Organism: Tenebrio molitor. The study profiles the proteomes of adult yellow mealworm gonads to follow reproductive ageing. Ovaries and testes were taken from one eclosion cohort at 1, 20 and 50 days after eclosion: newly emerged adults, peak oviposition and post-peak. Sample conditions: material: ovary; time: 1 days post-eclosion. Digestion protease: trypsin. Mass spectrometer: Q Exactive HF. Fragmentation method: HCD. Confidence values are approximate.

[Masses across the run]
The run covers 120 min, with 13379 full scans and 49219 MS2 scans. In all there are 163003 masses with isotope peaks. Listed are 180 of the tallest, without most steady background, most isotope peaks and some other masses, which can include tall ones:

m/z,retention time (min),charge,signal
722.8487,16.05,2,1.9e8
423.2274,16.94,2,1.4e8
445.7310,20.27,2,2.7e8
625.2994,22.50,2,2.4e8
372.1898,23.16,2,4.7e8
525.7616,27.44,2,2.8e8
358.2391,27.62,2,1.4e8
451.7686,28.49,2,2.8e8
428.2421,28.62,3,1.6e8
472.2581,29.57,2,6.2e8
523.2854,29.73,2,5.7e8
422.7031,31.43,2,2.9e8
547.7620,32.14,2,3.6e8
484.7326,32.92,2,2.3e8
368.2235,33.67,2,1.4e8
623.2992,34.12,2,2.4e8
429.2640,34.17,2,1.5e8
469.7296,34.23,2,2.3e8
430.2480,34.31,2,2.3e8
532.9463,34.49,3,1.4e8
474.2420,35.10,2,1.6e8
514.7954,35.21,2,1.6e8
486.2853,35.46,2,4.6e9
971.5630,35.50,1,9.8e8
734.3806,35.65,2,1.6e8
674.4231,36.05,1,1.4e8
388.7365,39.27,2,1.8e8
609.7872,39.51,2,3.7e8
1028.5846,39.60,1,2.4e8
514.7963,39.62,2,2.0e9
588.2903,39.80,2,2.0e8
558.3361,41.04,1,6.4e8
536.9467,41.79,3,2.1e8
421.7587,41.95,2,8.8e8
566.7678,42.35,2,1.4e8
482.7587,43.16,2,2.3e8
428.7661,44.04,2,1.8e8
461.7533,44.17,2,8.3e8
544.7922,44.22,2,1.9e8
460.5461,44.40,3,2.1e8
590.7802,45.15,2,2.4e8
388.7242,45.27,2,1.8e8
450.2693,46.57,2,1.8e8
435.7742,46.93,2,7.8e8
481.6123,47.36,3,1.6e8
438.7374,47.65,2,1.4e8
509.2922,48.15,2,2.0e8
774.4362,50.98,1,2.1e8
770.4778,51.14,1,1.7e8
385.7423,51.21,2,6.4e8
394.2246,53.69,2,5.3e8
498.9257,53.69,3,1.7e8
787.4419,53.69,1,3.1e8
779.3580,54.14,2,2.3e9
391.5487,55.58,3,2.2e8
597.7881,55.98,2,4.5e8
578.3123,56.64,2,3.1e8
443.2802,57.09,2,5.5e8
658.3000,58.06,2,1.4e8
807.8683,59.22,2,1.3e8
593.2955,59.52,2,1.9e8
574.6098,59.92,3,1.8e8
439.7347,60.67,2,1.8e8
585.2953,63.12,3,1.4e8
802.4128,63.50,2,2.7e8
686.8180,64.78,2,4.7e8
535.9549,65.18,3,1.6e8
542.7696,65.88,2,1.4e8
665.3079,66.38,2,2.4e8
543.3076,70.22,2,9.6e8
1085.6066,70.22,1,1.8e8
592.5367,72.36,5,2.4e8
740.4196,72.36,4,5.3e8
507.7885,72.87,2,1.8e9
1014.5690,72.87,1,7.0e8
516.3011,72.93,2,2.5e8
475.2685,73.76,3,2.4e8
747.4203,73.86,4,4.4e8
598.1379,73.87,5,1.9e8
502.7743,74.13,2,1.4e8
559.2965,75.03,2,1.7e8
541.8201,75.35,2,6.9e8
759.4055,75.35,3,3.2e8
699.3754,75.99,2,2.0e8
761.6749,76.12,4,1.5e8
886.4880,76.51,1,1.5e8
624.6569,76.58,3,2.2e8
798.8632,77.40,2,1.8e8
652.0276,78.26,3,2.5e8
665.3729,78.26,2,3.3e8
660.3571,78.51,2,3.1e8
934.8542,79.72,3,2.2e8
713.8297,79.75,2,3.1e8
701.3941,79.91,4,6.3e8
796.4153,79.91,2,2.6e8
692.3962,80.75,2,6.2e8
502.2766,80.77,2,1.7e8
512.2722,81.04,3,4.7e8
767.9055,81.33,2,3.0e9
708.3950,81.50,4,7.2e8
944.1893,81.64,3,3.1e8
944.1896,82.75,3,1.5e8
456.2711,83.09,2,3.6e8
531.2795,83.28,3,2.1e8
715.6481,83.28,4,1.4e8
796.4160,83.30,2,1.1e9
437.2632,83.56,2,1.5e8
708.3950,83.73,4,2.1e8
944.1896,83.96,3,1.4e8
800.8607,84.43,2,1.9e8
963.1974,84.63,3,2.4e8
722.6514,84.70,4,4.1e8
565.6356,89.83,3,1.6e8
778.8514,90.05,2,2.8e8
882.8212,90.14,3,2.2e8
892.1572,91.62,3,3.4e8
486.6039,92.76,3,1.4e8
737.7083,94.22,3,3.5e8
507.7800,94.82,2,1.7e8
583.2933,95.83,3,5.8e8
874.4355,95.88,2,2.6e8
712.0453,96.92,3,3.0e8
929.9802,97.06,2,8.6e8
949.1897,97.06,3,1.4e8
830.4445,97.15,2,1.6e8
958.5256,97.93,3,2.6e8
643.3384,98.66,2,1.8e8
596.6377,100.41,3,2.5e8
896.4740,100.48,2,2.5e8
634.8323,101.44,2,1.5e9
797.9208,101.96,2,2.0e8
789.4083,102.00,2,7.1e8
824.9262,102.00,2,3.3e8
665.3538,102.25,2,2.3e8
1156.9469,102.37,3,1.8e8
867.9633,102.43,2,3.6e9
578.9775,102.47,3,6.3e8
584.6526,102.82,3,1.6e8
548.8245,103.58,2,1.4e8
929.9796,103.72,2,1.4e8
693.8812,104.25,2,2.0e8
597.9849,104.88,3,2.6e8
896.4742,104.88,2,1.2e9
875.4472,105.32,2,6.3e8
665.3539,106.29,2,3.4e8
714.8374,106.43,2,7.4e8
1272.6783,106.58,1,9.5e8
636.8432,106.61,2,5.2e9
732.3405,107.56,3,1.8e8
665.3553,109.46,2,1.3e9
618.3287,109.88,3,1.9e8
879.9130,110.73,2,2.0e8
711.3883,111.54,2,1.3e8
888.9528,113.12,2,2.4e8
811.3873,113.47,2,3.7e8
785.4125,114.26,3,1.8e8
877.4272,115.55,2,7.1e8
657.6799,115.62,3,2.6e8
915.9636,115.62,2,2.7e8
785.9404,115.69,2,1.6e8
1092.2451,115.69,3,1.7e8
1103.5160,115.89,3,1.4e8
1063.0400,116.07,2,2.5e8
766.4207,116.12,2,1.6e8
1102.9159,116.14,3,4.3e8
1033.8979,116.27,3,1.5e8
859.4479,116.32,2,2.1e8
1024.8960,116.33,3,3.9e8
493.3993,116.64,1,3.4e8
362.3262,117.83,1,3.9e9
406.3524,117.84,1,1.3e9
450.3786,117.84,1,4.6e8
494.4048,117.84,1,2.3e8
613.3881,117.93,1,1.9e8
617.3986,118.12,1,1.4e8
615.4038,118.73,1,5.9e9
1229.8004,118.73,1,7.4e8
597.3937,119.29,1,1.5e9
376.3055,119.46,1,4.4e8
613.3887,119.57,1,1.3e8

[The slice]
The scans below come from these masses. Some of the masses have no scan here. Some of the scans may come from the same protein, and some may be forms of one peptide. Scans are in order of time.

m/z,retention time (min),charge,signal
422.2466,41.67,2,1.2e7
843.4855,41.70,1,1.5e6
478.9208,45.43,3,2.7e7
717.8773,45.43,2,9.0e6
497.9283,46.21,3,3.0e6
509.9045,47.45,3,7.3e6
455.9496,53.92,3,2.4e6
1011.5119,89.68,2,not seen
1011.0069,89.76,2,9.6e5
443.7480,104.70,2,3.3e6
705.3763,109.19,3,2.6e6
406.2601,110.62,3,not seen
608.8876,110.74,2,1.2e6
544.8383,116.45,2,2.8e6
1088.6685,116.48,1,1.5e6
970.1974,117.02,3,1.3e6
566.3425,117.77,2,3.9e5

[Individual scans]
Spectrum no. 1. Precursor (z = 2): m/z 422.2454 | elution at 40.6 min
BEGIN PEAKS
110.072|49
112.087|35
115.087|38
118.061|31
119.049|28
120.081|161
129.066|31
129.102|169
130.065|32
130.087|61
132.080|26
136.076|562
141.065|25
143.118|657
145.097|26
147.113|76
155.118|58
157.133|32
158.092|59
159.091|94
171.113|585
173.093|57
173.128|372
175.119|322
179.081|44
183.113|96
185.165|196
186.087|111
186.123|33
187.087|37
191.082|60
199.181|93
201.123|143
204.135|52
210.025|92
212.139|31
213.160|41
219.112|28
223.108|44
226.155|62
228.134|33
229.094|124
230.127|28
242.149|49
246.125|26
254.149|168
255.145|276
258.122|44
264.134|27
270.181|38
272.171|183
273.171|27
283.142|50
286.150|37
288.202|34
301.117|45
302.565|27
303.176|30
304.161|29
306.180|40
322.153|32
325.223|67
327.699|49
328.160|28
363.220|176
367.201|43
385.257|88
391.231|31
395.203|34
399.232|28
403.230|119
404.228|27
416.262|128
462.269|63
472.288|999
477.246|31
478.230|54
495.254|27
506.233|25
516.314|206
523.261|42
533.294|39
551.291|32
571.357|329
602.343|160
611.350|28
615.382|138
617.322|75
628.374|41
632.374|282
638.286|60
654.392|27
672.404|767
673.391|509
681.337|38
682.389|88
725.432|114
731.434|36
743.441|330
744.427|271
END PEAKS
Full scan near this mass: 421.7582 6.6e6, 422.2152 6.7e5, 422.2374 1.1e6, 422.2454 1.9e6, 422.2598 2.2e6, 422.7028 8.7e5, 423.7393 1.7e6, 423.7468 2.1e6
Possible identities:
- VAAWLQR	99%
Source protein: Glutathione S-transferase epsilon (GSTe3, A0A077CUU7)
Peak annotations: 175.119 [y(1)]; 303.176 [y(2)]; 416.262 [y(3)]; 602.343 [y(4)]; 673.391 [y(5)]; 744.427 [y(6)]; 171.113 [b(2)]; 242.149 [b(3)]; 158.092 [y(1)-NH3]; 286.150 [y(2)-NH3]; 399.232 [y(3)-NH3]; 143.118 [a(2)]; 112.087 [immonium R-NH3]; 159.091 [immonium W]

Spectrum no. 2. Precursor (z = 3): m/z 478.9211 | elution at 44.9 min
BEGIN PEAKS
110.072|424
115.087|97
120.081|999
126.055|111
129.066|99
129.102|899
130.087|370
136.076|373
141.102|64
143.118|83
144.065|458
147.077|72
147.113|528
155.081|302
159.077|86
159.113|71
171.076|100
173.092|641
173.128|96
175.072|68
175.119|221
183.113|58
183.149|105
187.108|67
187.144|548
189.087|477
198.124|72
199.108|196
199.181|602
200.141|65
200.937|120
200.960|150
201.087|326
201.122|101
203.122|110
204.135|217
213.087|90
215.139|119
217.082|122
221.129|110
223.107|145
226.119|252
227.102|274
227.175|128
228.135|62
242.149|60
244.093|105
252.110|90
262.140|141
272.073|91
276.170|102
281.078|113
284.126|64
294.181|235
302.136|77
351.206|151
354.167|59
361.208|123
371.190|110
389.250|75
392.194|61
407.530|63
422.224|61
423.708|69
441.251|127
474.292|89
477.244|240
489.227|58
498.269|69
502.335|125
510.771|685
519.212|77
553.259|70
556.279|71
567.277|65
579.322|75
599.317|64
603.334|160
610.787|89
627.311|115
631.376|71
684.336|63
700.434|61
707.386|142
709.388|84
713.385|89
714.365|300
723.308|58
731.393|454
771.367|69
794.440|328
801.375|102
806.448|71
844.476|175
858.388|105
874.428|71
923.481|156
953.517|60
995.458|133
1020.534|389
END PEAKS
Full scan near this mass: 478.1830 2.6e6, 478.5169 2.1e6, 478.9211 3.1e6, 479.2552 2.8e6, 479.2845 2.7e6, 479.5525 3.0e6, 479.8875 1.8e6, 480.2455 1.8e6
Possible identities:
- AETLPEYELNKK	99%
Source protein: Glutathione S-transferase epsilon (GSTe3, A0A077CUU7)
Peak annotations: 147.113 [y(1)]; 389.250 [y(3)]; 502.335 [y(4)]; 631.376 [y(5)]; 794.440 [y(6)]; 923.481 [y(7)]; 1020.534 [y(8)]; 510.771 [y(8)^2]; 201.087 [b(2)]; 302.136 [b(3)]; 129.102 [y(1)-H2O]; 130.087 [y(1)-NH3]; 284.126 [b(3)-H2O]; 173.092 [a(2)]; 519.212 [internal-PEYE]; 136.076 [immonium Y]

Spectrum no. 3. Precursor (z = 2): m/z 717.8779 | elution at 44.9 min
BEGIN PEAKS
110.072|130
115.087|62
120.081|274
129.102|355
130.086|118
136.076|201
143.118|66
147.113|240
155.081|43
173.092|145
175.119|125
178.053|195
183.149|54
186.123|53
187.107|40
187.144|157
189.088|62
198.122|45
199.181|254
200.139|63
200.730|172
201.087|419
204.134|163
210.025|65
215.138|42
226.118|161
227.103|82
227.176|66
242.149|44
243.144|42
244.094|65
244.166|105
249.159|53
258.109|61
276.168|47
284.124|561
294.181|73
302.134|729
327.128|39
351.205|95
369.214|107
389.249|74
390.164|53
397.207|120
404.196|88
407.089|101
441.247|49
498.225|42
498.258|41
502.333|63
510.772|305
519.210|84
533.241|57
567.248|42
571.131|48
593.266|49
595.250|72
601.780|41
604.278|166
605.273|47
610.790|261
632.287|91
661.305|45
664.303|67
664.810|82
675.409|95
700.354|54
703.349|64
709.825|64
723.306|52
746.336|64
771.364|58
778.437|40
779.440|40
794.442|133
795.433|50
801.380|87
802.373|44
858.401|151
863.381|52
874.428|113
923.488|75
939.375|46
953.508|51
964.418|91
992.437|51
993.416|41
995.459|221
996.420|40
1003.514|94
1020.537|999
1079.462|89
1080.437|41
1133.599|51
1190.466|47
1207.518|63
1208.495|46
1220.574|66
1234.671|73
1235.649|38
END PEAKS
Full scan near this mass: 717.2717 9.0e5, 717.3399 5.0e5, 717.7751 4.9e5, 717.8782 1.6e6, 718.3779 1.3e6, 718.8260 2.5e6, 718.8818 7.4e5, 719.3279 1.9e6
The same neutral mass as scan 2, at another charge and at about the same time. Shared peaks include scan 2's b(3), y(1), y(3), y(4), y(6), y(7), y(8) and y(8)^2.
Possible identities:
- AETLPEYELNKK	99%
Source protein: Glutathione S-transferase epsilon (GSTe3, A0A077CUU7)
Peak annotations: 147.113 [y(1)]; 389.249 [y(3)]; 502.333 [y(4)]; 794.442 [y(6)]; 923.488 [y(7)]; 1020.537 [y(8)]; 510.772 [y(8)^2]; 1234.671 [y(10)]; 201.087 [b(2)]; 302.134 [b(3)]; 129.102 [y(1)-H2O]; 130.086 [y(1)-NH3]; 1003.514 [y(8)-NH3]; 284.124 [b(3)-H2O]; 397.207 [b(4)-H2O]; 173.092 [a(2)]; 390.164 [internal-PEY]; 519.210 [internal-PEYE]; 746.336 [internal-PEYELN]; 136.076 [immonium Y]
Likely interfering peptide: LIQDTC[+57.0215]VAEC[+57.0215]PK/2 at m/z 717.34, with 227.176 [b(2)]; 244.166 [y(2)]; 404.196 [y(3)]; 533.241 [y(4)]; 604.278 [y(5)]; 703.349 [y(6)]; 863.381 [y(7)]; 964.418 [y(8)]

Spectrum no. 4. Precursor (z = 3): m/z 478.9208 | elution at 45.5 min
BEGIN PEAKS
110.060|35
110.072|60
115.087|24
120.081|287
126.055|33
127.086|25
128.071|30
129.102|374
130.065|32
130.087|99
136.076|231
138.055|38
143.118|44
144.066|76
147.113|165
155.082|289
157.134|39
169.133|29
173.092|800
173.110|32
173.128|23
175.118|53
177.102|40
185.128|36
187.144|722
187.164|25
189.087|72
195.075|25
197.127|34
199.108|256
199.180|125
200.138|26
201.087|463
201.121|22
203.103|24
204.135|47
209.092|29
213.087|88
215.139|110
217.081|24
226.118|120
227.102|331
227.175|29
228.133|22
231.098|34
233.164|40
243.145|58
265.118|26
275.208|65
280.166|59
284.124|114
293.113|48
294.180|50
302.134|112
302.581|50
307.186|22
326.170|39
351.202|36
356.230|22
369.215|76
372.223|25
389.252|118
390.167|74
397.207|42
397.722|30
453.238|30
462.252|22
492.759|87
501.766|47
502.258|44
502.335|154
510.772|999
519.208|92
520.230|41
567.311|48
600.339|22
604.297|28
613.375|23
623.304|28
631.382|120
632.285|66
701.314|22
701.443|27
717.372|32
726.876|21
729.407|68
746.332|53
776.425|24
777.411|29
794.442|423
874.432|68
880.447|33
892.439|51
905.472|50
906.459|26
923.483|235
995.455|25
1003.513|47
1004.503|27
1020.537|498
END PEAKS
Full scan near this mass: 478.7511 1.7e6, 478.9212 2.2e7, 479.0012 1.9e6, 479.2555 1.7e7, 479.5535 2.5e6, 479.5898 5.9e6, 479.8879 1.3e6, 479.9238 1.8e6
Same neutral mass as scan 3, at another charge. The peaks in common include that scan's b(3), y(1), y(3), y(4), y(6), y(7), y(8) and y(8)^2.
Possible identities:
- AETLPEYELNKK	99%
Source protein: Glutathione S-transferase epsilon (GSTe3, A0A077CUU7)
Peak annotations: 147.113 [y(1)]; 275.208 [y(2)]; 389.252 [y(3)]; 502.335 [y(4)]; 631.382 [y(5)]; 794.442 [y(6)]; 397.722 [y(6)^2]; 923.483 [y(7)]; 1020.537 [y(8)]; 510.772 [y(8)^2]; 567.311 [y(9)^2]; 201.087 [b(2)]; 302.134 [b(3)]; 129.102 [y(1)-H2O]; 130.087 [y(1)-NH3]; 372.223 [y(3)-NH3]; 307.186 [y(5)-H2O^2]; 776.425 [y(6)-H2O]; 777.411 [y(6)-NH3]; 905.472 [y(7)-H2O]; 906.459 [y(7)-NH3]; 453.238 [y(7)-H2O^2]; 1003.513 [y(8)-NH3]; 501.766 [y(8)-H2O^2]; 502.258 [y(8)-NH3^2]; 284.124 [b(3)-H2O]; 397.207 [b(4)-H2O]; 623.304 [b(6)-H2O]; 173.092 [a(2)]; 187.144 [internal-TL-CO]; 197.127 [internal-TL-H2O]; 199.108 [internal-PE-CO]; 200.138 [internal-LN-CO]; 203.103 [internal-ET-CO]; 209.092 [internal-PE-H2O]; 213.087 [internal-ET-H2O]; 215.139 [internal-TL]; 227.102 [internal-PE]; 228.133 [internal-LN]; 231.098 [internal-ET]; 243.145 [internal-NK]; 265.118 [internal-EY-CO]; 293.113 [internal-EY]; 356.230 [internal-LNK]; 390.167 [internal-PEY]; 519.208 [internal-PEYE]; 746.332 [internal-PEYELN]; 136.076 [immonium Y]

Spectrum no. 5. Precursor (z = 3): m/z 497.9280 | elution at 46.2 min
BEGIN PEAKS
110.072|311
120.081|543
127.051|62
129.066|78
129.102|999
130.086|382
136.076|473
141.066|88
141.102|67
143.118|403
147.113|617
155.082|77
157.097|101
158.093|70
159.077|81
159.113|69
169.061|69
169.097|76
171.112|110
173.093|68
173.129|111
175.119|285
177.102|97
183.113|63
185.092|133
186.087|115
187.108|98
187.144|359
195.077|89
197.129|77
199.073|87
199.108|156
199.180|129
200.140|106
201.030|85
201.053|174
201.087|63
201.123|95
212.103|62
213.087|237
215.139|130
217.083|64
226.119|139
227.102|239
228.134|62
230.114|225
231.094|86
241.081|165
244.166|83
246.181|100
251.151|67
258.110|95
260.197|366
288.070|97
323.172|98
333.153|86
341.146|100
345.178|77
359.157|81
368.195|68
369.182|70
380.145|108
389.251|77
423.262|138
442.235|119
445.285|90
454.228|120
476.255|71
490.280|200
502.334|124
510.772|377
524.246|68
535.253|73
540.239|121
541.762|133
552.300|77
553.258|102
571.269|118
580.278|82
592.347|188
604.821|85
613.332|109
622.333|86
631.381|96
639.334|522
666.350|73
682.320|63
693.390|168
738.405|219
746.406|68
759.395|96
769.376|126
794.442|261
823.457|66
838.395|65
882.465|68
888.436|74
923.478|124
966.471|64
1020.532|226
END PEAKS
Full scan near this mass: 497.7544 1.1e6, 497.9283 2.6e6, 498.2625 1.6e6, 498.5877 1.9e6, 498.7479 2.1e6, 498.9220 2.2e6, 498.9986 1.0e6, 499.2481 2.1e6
Relative to scan 2, the neutral mass is about 57.02 Da heavier. Recurring here: that scan's y(1), y(3), y(4), y(5), y(6), y(7), y(8) and y(8)^2. Moved by the same mass: scan 2's b(2) to 258.110, b(3) to 359.157.
Possible identities:
- [+57.0215]-AETLPEYELNKK	70%
- AE[+57.0215]TLPEYELNKK	15%
- none of these	15%
The peaks do not settle the modification site.
Source protein: Glutathione S-transferase epsilon (GSTe3, A0A077CUU7)
Peak annotations, taking the likeliest candidate: 147.113 [y(1)]; 389.251 [y(3)]; 502.334 [y(4)]; 631.381 [y(5)]; 794.442 [y(6)]; 923.478 [y(7)]; 1020.532 [y(8)]; 510.772 [y(8)^2]; 129.066 [b(1)]; 258.110 [b(2)]; 359.157 [b(3)]; 129.102 [y(1)-H2O]; 130.086 [y(1)-NH3]; 341.146 [b(3)-H2O]; 454.228 [b(4)-H2O]; 230.114 [a(2)]; 136.076 [immonium Y]

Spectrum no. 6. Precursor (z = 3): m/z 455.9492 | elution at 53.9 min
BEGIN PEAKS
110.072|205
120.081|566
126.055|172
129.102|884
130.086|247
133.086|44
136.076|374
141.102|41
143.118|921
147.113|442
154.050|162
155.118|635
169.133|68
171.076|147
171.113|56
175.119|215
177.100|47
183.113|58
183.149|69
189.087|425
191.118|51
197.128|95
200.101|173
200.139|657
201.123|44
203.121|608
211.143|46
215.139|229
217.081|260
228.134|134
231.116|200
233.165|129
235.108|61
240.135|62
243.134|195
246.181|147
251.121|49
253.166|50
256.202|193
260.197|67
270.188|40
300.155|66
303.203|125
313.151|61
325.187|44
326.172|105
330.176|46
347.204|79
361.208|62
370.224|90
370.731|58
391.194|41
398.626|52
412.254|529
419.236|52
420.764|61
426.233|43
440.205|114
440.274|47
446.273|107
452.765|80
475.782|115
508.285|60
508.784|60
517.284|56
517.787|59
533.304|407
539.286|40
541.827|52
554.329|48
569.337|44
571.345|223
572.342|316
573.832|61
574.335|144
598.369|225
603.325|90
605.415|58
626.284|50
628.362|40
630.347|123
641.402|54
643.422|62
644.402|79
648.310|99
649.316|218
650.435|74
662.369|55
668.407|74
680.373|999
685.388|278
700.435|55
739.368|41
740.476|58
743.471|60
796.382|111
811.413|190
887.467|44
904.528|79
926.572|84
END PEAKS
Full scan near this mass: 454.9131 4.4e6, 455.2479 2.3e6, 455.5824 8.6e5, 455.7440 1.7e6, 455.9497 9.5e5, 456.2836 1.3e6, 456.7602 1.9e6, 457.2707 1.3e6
Possible identities:
- [+57.0215]-ILRPIIYHGVK	70%
- none of these	30%
Source protein: Glutathione S-transferase epsilon (GSTe3, A0A077CUU7), if the peptide is right
Peak annotations: 147.113 [y(1)]; 246.181 [y(2)]; 303.203 [y(3)]; 603.325 [y(5)]; 541.827 [y(9)^2]; 598.369 [y(10)^2]; 171.113 [b(1)]; 650.435 [b(5)]; 129.102 [y(1)-H2O]; 130.086 [y(1)-NH3]; 143.118 [a(1)]; 256.202 [a(2)]; 110.072 [immonium H]; 136.076 [immonium Y]

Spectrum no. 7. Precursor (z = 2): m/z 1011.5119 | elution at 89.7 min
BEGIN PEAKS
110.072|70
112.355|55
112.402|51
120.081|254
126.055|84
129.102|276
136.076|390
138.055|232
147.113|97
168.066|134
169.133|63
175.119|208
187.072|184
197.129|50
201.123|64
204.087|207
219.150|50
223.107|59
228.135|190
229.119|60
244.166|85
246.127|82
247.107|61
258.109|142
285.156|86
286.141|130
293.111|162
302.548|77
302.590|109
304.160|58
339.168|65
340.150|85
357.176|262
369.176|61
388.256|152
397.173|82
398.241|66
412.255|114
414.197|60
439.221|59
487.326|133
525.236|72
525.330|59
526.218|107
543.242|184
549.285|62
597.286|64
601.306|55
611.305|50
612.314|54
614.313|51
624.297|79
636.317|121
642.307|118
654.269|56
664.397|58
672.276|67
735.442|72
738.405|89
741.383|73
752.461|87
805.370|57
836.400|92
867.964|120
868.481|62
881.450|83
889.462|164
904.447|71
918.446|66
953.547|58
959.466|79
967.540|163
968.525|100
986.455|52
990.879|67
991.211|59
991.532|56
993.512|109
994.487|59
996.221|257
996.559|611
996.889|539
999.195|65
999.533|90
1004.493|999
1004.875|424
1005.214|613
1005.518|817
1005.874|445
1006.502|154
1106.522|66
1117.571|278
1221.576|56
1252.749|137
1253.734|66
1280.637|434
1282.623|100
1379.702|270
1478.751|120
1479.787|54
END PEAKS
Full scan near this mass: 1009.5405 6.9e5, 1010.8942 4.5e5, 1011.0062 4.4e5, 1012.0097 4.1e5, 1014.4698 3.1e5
Possible identities:
- GEVQEVVYLPAAESSESVK selected as M+1	99%
Source protein: Uncharacterized protein (GEV33_005181, A0A8J6LE10)
Peak annotations: 147.113 [y(1)]; 549.285 [y(5)]; 636.317 [y(6)]; 836.400 [y(8)]; 1004.493 [y(10)]; 1117.571 [y(11)]; 1280.637 [y(12)]; 1379.702 [y(13)]; 1478.751 [y(14)]; 187.072 [b(2)]; 286.141 [b(3)]; 414.197 [b(4)]; 543.242 [b(5)]; 642.307 [b(6)]; 741.383 [b(7)]; 904.447 [b(8)]; 129.102 [y(1)-H2O]; 397.173 [b(4)-NH3]; 525.236 [b(5)-H2O]; 526.218 [b(5)-NH3]; 624.297 [b(6)-H2O]; 999.533 [b(9)-H2O]; 614.313 [a(6)]; 339.168 [internal-EVQ-H2O]; 357.176 [internal-EVQ]; 369.176 [internal-PAAE]; 136.076 [immonium Y]

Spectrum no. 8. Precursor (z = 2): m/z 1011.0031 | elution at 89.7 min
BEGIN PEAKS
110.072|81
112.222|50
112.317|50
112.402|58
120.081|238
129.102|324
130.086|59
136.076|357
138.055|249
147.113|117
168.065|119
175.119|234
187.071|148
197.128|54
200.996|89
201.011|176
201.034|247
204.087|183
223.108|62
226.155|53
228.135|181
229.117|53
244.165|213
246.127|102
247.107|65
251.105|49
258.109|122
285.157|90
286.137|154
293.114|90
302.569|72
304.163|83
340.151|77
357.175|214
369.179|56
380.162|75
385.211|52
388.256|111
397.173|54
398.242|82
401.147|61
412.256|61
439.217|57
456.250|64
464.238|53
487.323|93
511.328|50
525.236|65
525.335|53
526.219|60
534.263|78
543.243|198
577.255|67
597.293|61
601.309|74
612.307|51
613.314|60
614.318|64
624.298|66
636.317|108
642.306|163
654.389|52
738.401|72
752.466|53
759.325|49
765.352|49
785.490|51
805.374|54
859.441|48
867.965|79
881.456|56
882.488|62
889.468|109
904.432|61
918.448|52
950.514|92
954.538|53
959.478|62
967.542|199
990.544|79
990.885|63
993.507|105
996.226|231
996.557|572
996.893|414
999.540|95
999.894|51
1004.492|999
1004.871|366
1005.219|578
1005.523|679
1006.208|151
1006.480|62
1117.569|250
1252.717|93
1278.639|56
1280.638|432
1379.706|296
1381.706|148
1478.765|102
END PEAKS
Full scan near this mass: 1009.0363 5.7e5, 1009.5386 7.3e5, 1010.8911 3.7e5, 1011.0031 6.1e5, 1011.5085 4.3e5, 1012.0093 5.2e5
Possible identities:
- GEVQEVVYLPAAESSESVK	99%
Source protein: Uncharacterized protein (GEV33_005181, A0A8J6LE10)
Peak annotations: 147.113 [y(1)]; 636.317 [y(6)]; 765.352 [y(7)]; 1004.492 [y(10)]; 1117.569 [y(11)]; 1280.638 [y(12)]; 1379.706 [y(13)]; 1478.765 [y(14)]; 187.071 [b(2)]; 286.137 [b(3)]; 543.243 [b(5)]; 642.306 [b(6)]; 904.432 [b(8)]; 129.102 [y(1)-H2O]; 130.086 [y(1)-NH3]; 859.441 [y(16)-H2O^2]; 397.173 [b(4)-NH3]; 525.236 [b(5)-H2O]; 526.219 [b(5)-NH3]; 624.298 [b(6)-H2O]; 357.175 [internal-EVQ]; 136.076 [immonium Y]

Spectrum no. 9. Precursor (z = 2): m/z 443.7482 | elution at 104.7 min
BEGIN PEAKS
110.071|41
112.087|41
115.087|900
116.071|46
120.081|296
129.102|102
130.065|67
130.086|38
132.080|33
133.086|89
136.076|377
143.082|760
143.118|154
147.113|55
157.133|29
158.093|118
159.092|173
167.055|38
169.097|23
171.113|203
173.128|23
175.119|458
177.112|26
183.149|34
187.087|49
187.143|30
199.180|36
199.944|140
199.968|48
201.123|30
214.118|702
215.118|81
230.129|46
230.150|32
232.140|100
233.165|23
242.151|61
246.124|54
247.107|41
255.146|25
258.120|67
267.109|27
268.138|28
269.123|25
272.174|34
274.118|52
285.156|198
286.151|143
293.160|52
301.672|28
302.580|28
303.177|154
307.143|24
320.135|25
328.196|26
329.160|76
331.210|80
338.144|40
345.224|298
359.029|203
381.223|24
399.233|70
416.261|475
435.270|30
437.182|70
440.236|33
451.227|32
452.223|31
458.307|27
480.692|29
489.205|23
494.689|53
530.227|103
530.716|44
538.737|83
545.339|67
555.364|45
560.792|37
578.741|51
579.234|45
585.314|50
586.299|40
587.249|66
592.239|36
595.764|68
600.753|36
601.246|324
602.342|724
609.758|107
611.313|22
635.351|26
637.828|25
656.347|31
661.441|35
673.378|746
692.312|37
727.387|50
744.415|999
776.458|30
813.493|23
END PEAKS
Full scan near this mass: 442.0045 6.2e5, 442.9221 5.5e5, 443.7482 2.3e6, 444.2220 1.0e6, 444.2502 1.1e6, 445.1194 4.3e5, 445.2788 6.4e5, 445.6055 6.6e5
Against scan 1, this peptide measures about 43.01 Da heavier. Shared peaks include that scan's y(1), y(2), y(3), y(4), y(5) and y(6). Moved by the same mass: scan 1's b(2) to 214.118, b(3) to 285.156.
Possible identities:
- [+43.0058]-VAAWLQR	90%
Source protein: Glutathione S-transferase epsilon (GSTe3, A0A077CUU7)
Peak annotations: 175.119 [y(1)]; 303.177 [y(2)]; 416.261 [y(3)]; 602.342 [y(4)]; 301.672 [y(4)^2]; 673.378 [y(5)]; 744.415 [y(6)]; 143.082 [b(1)]; 214.118 [b(2)]; 285.156 [b(3)]; 158.093 [y(1)-NH3]; 286.151 [y(2)-NH3]; 399.233 [y(3)-NH3]; 585.314 [y(4)-NH3]; 293.160 [y(4)-NH3^2]; 656.347 [y(5)-NH3]; 727.387 [y(6)-NH3]; 115.087 [a(1)]; 242.151 [internal-LQ]; 329.160 [internal-AAW]; 112.087 [immonium R-NH3]; 159.092 [immonium W]

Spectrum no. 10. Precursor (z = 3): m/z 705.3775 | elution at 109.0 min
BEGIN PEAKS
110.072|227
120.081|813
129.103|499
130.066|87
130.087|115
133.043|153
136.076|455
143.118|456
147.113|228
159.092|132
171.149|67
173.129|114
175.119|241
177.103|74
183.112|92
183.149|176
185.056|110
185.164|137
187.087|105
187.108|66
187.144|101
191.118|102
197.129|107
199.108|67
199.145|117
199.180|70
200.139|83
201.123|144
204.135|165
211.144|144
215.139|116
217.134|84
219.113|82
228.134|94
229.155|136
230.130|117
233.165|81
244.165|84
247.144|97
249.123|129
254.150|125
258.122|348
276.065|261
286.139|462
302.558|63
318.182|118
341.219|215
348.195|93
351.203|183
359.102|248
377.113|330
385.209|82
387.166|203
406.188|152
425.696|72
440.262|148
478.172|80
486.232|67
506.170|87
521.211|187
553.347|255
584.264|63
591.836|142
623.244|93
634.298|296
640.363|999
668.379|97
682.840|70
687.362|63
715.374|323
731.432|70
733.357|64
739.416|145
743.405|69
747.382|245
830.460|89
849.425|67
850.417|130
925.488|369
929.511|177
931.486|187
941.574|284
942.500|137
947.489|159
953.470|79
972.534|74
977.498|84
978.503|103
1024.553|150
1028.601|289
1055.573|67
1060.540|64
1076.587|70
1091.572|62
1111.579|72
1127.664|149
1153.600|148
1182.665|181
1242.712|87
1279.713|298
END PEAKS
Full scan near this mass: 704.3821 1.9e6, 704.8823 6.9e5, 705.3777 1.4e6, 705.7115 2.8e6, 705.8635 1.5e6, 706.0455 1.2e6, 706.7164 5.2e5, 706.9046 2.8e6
Possible identities:
- C[+57.0215]DTFVVLPPLTQHGVVFGK	99%
Source protein: Uncharacterized protein (GEV33_005181, A0A8J6LE10)
Peak annotations: 147.113 [y(1)]; 204.135 [y(2)]; 351.203 [y(3)]; 972.534 [y(9)]; 1182.665 [y(11)]; 591.836 [y(11)^2]; 1279.713 [y(12)]; 640.363 [y(12)^2]; 276.065 [b(2)]; 377.113 [b(3)]; 623.244 [b(5)]; 129.103 [y(1)-H2O]; 130.087 [y(1)-NH3]; 187.108 [y(2)-NH3]; 359.102 [b(3)-H2O]; 506.170 [b(4)-H2O]; 947.489 [b(17)-NH3^2]; 133.043 [a(1)]; 348.195 [internal-TFV]; 110.072 [immonium H]; 120.081 [immonium F]

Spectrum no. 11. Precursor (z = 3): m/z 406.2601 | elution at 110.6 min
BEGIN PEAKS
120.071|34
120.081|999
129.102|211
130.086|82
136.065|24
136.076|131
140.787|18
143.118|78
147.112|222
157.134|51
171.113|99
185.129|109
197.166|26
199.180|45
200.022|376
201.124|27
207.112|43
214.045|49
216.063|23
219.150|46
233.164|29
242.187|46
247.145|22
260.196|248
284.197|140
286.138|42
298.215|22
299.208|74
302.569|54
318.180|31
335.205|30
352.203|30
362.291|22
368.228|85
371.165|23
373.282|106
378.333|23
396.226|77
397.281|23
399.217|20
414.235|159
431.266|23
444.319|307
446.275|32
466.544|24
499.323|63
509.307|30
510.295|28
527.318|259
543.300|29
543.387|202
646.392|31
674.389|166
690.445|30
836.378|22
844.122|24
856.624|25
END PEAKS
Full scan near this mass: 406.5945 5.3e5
Possible identities:
- KGLDLFVALLK	99%
Source protein: Glutathione S-transferase epsilon (GSTe3, A0A077CUU7)
Peak annotations: 147.112 [y(1)]; 260.196 [y(2)]; 373.282 [y(3)]; 444.319 [y(4)]; 543.387 [y(5)]; 690.445 [y(6)]; 299.208 [b(3)]; 414.235 [b(4)]; 527.318 [b(5)]; 674.389 [b(6)]; 129.102 [y(1)-H2O]; 130.086 [y(1)-NH3]; 242.187 [y(2)-H2O]; 396.226 [b(4)-H2O]; 509.307 [b(5)-H2O]; 510.295 [b(5)-NH3]; 499.323 [a(5)]; 646.392 [a(6)]; 143.118 [internal-GL-CO]; 157.134 [internal-AL-CO]; 171.113 [internal-GL]; 185.129 [internal-AL]; 219.150 [internal-FV-CO]; 247.145 [internal-FV]; 284.197 [internal-VAL]; 286.138 [internal-GLD]; 298.215 [internal-ALL]; 318.180 [internal-FVA]; 397.281 [internal-VALL]; 431.266 [internal-LFVA]; 120.081 [immonium F]

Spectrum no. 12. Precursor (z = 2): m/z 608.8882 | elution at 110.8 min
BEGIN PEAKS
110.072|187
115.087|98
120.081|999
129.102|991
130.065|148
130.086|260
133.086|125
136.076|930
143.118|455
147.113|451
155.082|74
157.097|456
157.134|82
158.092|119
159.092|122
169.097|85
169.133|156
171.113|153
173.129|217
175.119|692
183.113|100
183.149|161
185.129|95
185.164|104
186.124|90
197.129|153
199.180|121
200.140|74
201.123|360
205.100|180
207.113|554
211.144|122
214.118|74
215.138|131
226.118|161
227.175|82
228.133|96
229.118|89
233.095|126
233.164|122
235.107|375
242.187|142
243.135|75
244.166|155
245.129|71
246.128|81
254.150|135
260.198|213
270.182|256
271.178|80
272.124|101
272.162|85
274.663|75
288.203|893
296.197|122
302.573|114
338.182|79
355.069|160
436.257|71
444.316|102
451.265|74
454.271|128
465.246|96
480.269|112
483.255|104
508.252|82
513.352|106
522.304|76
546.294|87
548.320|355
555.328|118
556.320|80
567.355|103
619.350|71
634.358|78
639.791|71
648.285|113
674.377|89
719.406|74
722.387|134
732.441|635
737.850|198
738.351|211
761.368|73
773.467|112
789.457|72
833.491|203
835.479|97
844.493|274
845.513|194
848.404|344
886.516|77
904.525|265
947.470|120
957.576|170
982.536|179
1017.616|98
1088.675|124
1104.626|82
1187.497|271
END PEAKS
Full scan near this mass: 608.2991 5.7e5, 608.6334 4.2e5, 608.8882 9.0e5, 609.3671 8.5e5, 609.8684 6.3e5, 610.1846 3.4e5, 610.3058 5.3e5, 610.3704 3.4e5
Same neutral mass as scan 11, at another charge and at about the same time. Recurring here: that scan's b(6), y(1), y(2) and y(4).
Possible identities:
- KGLDLFVALLK	99%
Source protein: Glutathione S-transferase epsilon (GSTe3, A0A077CUU7)
Peak annotations: 147.113 [y(1)]; 260.198 [y(2)]; 444.316 [y(4)]; 1088.675 [y(10)]; 186.124 [b(2)]; 674.377 [b(6)]; 773.467 [b(7)]; 844.493 [b(8)]; 957.576 [b(9)]; 129.102 [y(1)-H2O]; 130.086 [y(1)-NH3]; 242.187 [y(2)-H2O]; 451.265 [y(8)-NH3^2]; 169.097 [b(2)-NH3]; 120.081 [immonium F]

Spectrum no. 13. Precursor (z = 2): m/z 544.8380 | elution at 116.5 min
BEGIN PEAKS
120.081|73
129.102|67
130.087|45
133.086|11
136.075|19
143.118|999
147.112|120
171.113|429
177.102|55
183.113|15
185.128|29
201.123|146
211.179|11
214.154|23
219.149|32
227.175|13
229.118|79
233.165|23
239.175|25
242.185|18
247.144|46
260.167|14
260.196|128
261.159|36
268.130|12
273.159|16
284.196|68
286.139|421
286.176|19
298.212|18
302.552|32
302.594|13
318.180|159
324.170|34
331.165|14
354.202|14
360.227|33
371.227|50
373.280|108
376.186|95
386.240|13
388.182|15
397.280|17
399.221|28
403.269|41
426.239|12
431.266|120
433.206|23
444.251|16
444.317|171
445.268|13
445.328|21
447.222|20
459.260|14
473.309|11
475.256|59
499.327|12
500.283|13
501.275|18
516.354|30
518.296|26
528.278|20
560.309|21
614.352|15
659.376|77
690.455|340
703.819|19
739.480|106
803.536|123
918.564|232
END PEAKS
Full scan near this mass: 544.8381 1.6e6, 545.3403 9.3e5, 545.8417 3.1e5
Compared with scan 11, this peptide measures about 128.10 Da lighter. Recurring here: scan 11's y(1), y(2), y(3), y(4) and y(6). Shifted by that mass: that scan's b(3) to 171.113 (b(2) here), b(4) to 286.139 (b(3) here), b(5) to 399.221 (b(4) here).
Possible identities:
- GLDLFVALLK	99%
Source protein: Glutathione S-transferase epsilon (GSTe3, A0A077CUU7)
Peak annotations: 147.112 [y(1)]; 260.196 [y(2)]; 373.280 [y(3)]; 444.317 [y(4)]; 690.455 [y(6)]; 803.536 [y(7)]; 918.564 [y(8)]; 171.113 [b(2)]; 286.139 [b(3)]; 399.221 [b(4)]; 129.102 [y(1)-H2O]; 130.087 [y(1)-NH3]; 242.185 [y(2)-H2O]; 268.130 [b(3)-H2O]; 528.278 [b(5)-H2O]; 143.118 [a(2)]; 371.227 [a(4)]; 185.128 [internal-AL]; 201.123 [internal-LD-CO]; 219.149 [internal-FV-CO]; 227.175 [internal-LL]; 229.118 [internal-LD]; 233.165 [internal-LF-CO]; 247.144 [internal-FV]; 261.159 [internal-LF]; 284.196 [internal-VAL]; 298.212 [internal-ALL]; 318.180 [internal-FVA]; 360.227 [internal-LFV]; 376.186 [internal-DLF]; 397.280 [internal-VALL]; 431.266 [internal-LFVA]; 475.256 [internal-DLFV]; 120.081 [immonium F]

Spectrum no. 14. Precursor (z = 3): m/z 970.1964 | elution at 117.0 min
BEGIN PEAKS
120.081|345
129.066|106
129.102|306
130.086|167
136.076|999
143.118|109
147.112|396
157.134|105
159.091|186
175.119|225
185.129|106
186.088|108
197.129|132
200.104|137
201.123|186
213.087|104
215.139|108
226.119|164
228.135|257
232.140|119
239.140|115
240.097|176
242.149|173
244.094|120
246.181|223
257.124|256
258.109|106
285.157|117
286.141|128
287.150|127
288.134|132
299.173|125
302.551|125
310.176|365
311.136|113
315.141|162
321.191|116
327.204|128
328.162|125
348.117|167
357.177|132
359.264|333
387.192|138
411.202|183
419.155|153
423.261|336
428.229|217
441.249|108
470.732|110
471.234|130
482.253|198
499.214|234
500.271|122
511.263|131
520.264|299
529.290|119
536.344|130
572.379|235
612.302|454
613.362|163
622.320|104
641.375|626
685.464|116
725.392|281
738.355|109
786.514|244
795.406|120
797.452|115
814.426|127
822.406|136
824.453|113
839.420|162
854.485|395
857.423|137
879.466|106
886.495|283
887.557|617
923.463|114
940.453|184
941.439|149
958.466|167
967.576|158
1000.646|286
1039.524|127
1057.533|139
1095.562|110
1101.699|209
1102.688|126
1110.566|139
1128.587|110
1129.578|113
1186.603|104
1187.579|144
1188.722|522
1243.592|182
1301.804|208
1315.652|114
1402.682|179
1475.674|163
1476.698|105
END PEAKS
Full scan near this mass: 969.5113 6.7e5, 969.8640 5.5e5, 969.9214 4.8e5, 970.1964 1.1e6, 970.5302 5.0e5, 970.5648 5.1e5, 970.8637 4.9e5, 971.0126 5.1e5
Possible identities:
- QWIAGDSVTVADYSLISTITTLNVLVK selected as M+1	99%
Source protein: Glutathione S-transferase epsilon (GSTe3, A0A077CUU7)
Peak annotations: 147.112 [y(1)]; 246.181 [y(2)]; 359.264 [y(3)]; 572.379 [y(5)]; 685.464 [y(6)]; 786.514 [y(7)]; 887.557 [y(8)]; 1000.646 [y(9)]; 1101.699 [y(10)]; 1188.722 [y(11)]; 1301.804 [y(12)]; 315.141 [b(2)]; 428.229 [b(3)]; 857.423 [b(8)]; 958.466 [b(9)]; 1057.533 [b(10)]; 1128.587 [b(11)]; 1243.592 [b(12)]; 129.102 [y(1)-H2O]; 130.086 [y(1)-NH3]; 411.202 [b(3)-NH3]; 839.420 [b(8)-H2O]; 940.453 [b(9)-H2O]; 941.439 [b(9)-NH3]; 1039.524 [b(10)-H2O]; 1110.566 [b(11)-H2O]; 1475.674 [b(14)-H2O]; 287.150 [a(2)]; 242.149 [internal-IAG]; 244.094 [internal-AGD]; 286.141 [internal-VAD]; 327.204 [internal-LNV]; 357.177 [internal-IAGD]; 136.076 [immonium Y]; 159.091 [immonium W]

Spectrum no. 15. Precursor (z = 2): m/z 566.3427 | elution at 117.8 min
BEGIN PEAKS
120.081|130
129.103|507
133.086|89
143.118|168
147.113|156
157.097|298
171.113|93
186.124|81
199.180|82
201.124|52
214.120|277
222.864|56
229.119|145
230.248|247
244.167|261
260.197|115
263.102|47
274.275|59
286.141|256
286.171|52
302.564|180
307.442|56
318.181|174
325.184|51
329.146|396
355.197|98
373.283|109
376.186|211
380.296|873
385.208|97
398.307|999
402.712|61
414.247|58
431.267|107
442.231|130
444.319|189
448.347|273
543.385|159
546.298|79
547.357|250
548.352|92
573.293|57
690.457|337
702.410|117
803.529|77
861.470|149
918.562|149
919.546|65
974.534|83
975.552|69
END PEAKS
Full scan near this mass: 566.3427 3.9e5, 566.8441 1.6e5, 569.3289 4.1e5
Compared with scan 13, this peptide measures about 43.01 Da heavier. The peaks in common include that scan's y(1), y(2), y(3), y(4), y(6), y(7) and y(8). Shifted by that mass: that scan's b(2) to 214.120, b(3) to 329.146, b(4) to 442.231.
Possible identities:
- [+43.0058]-GLDLFVALLK	85%
- none of these	15%
Source protein: Glutathione S-transferase epsilon (GSTe3, A0A077CUU7)
Peak annotations: 147.113 [y(1)]; 260.197 [y(2)]; 373.283 [y(3)]; 444.319 [y(4)]; 543.385 [y(5)]; 690.457 [y(6)]; 803.529 [y(7)]; 918.562 [y(8)]; 214.120 [b(2)]; 329.146 [b(3)]; 442.231 [b(4)]; 129.103 [y(1)-H2O]; 186.124 [a(2)]; 318.181 [internal-FVA]; 376.186 [internal-DLF]; 431.267 [internal-LFVA]; 120.081 [immonium F]

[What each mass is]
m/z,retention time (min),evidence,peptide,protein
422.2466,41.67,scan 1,VAAWLQR,GSTe3
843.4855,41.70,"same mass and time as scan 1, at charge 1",VAAWLQR,GSTe3
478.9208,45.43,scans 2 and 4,AETLPEYELNKK,GSTe3
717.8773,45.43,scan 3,AETLPEYELNKK,GSTe3
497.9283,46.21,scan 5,[+57.0215]-AETLPEYELNKK (site uncertain),GSTe3
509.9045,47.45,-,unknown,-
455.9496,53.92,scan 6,[+57.0215]-ILRPIIYHGVK (uncertain),"GSTe3, if the peptide is right"
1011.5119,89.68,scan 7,GEVQEVVYLPAAESSESVK selected as M+1,Uncharacterized protein (A0A8J6LE10)
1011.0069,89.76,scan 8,GEVQEVVYLPAAESSESVK,Uncharacterized protein (A0A8J6LE10)
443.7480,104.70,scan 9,[+43.0058]-VAAWLQR,GSTe3
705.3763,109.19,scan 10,C[+57.0215]DTFVVLPPLTQHGVVFGK,Uncharacterized protein (A0A8J6LE10)
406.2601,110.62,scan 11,KGLDLFVALLK,GSTe3
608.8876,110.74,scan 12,KGLDLFVALLK,GSTe3
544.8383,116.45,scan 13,GLDLFVALLK,GSTe3
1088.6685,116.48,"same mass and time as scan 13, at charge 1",GLDLFVALLK,GSTe3
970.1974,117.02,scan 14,QWIAGDSVTVADYSLISTITTLNVLVK selected as M+1,GSTe3
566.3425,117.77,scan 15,[+43.0058]-GLDLFVALLK,GSTe3

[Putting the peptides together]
- Scans 1, 2, 3, 4, 5, 9, 11, 12, 13, 14 and 15: 5 peptides of Glutathione S-transferase epsilon (GSTe3, A0A077CUU7). These scans cover residues 150-176 and 185-213 of its 217 residues. Scan 6 may belong here too.
- Scans 7, 8 and 10: 2 peptides of Uncharacterized protein (GEV33_005181, A0A8J6LE10). These scans cover residues 7-25 and 32-50 of its 115 residues.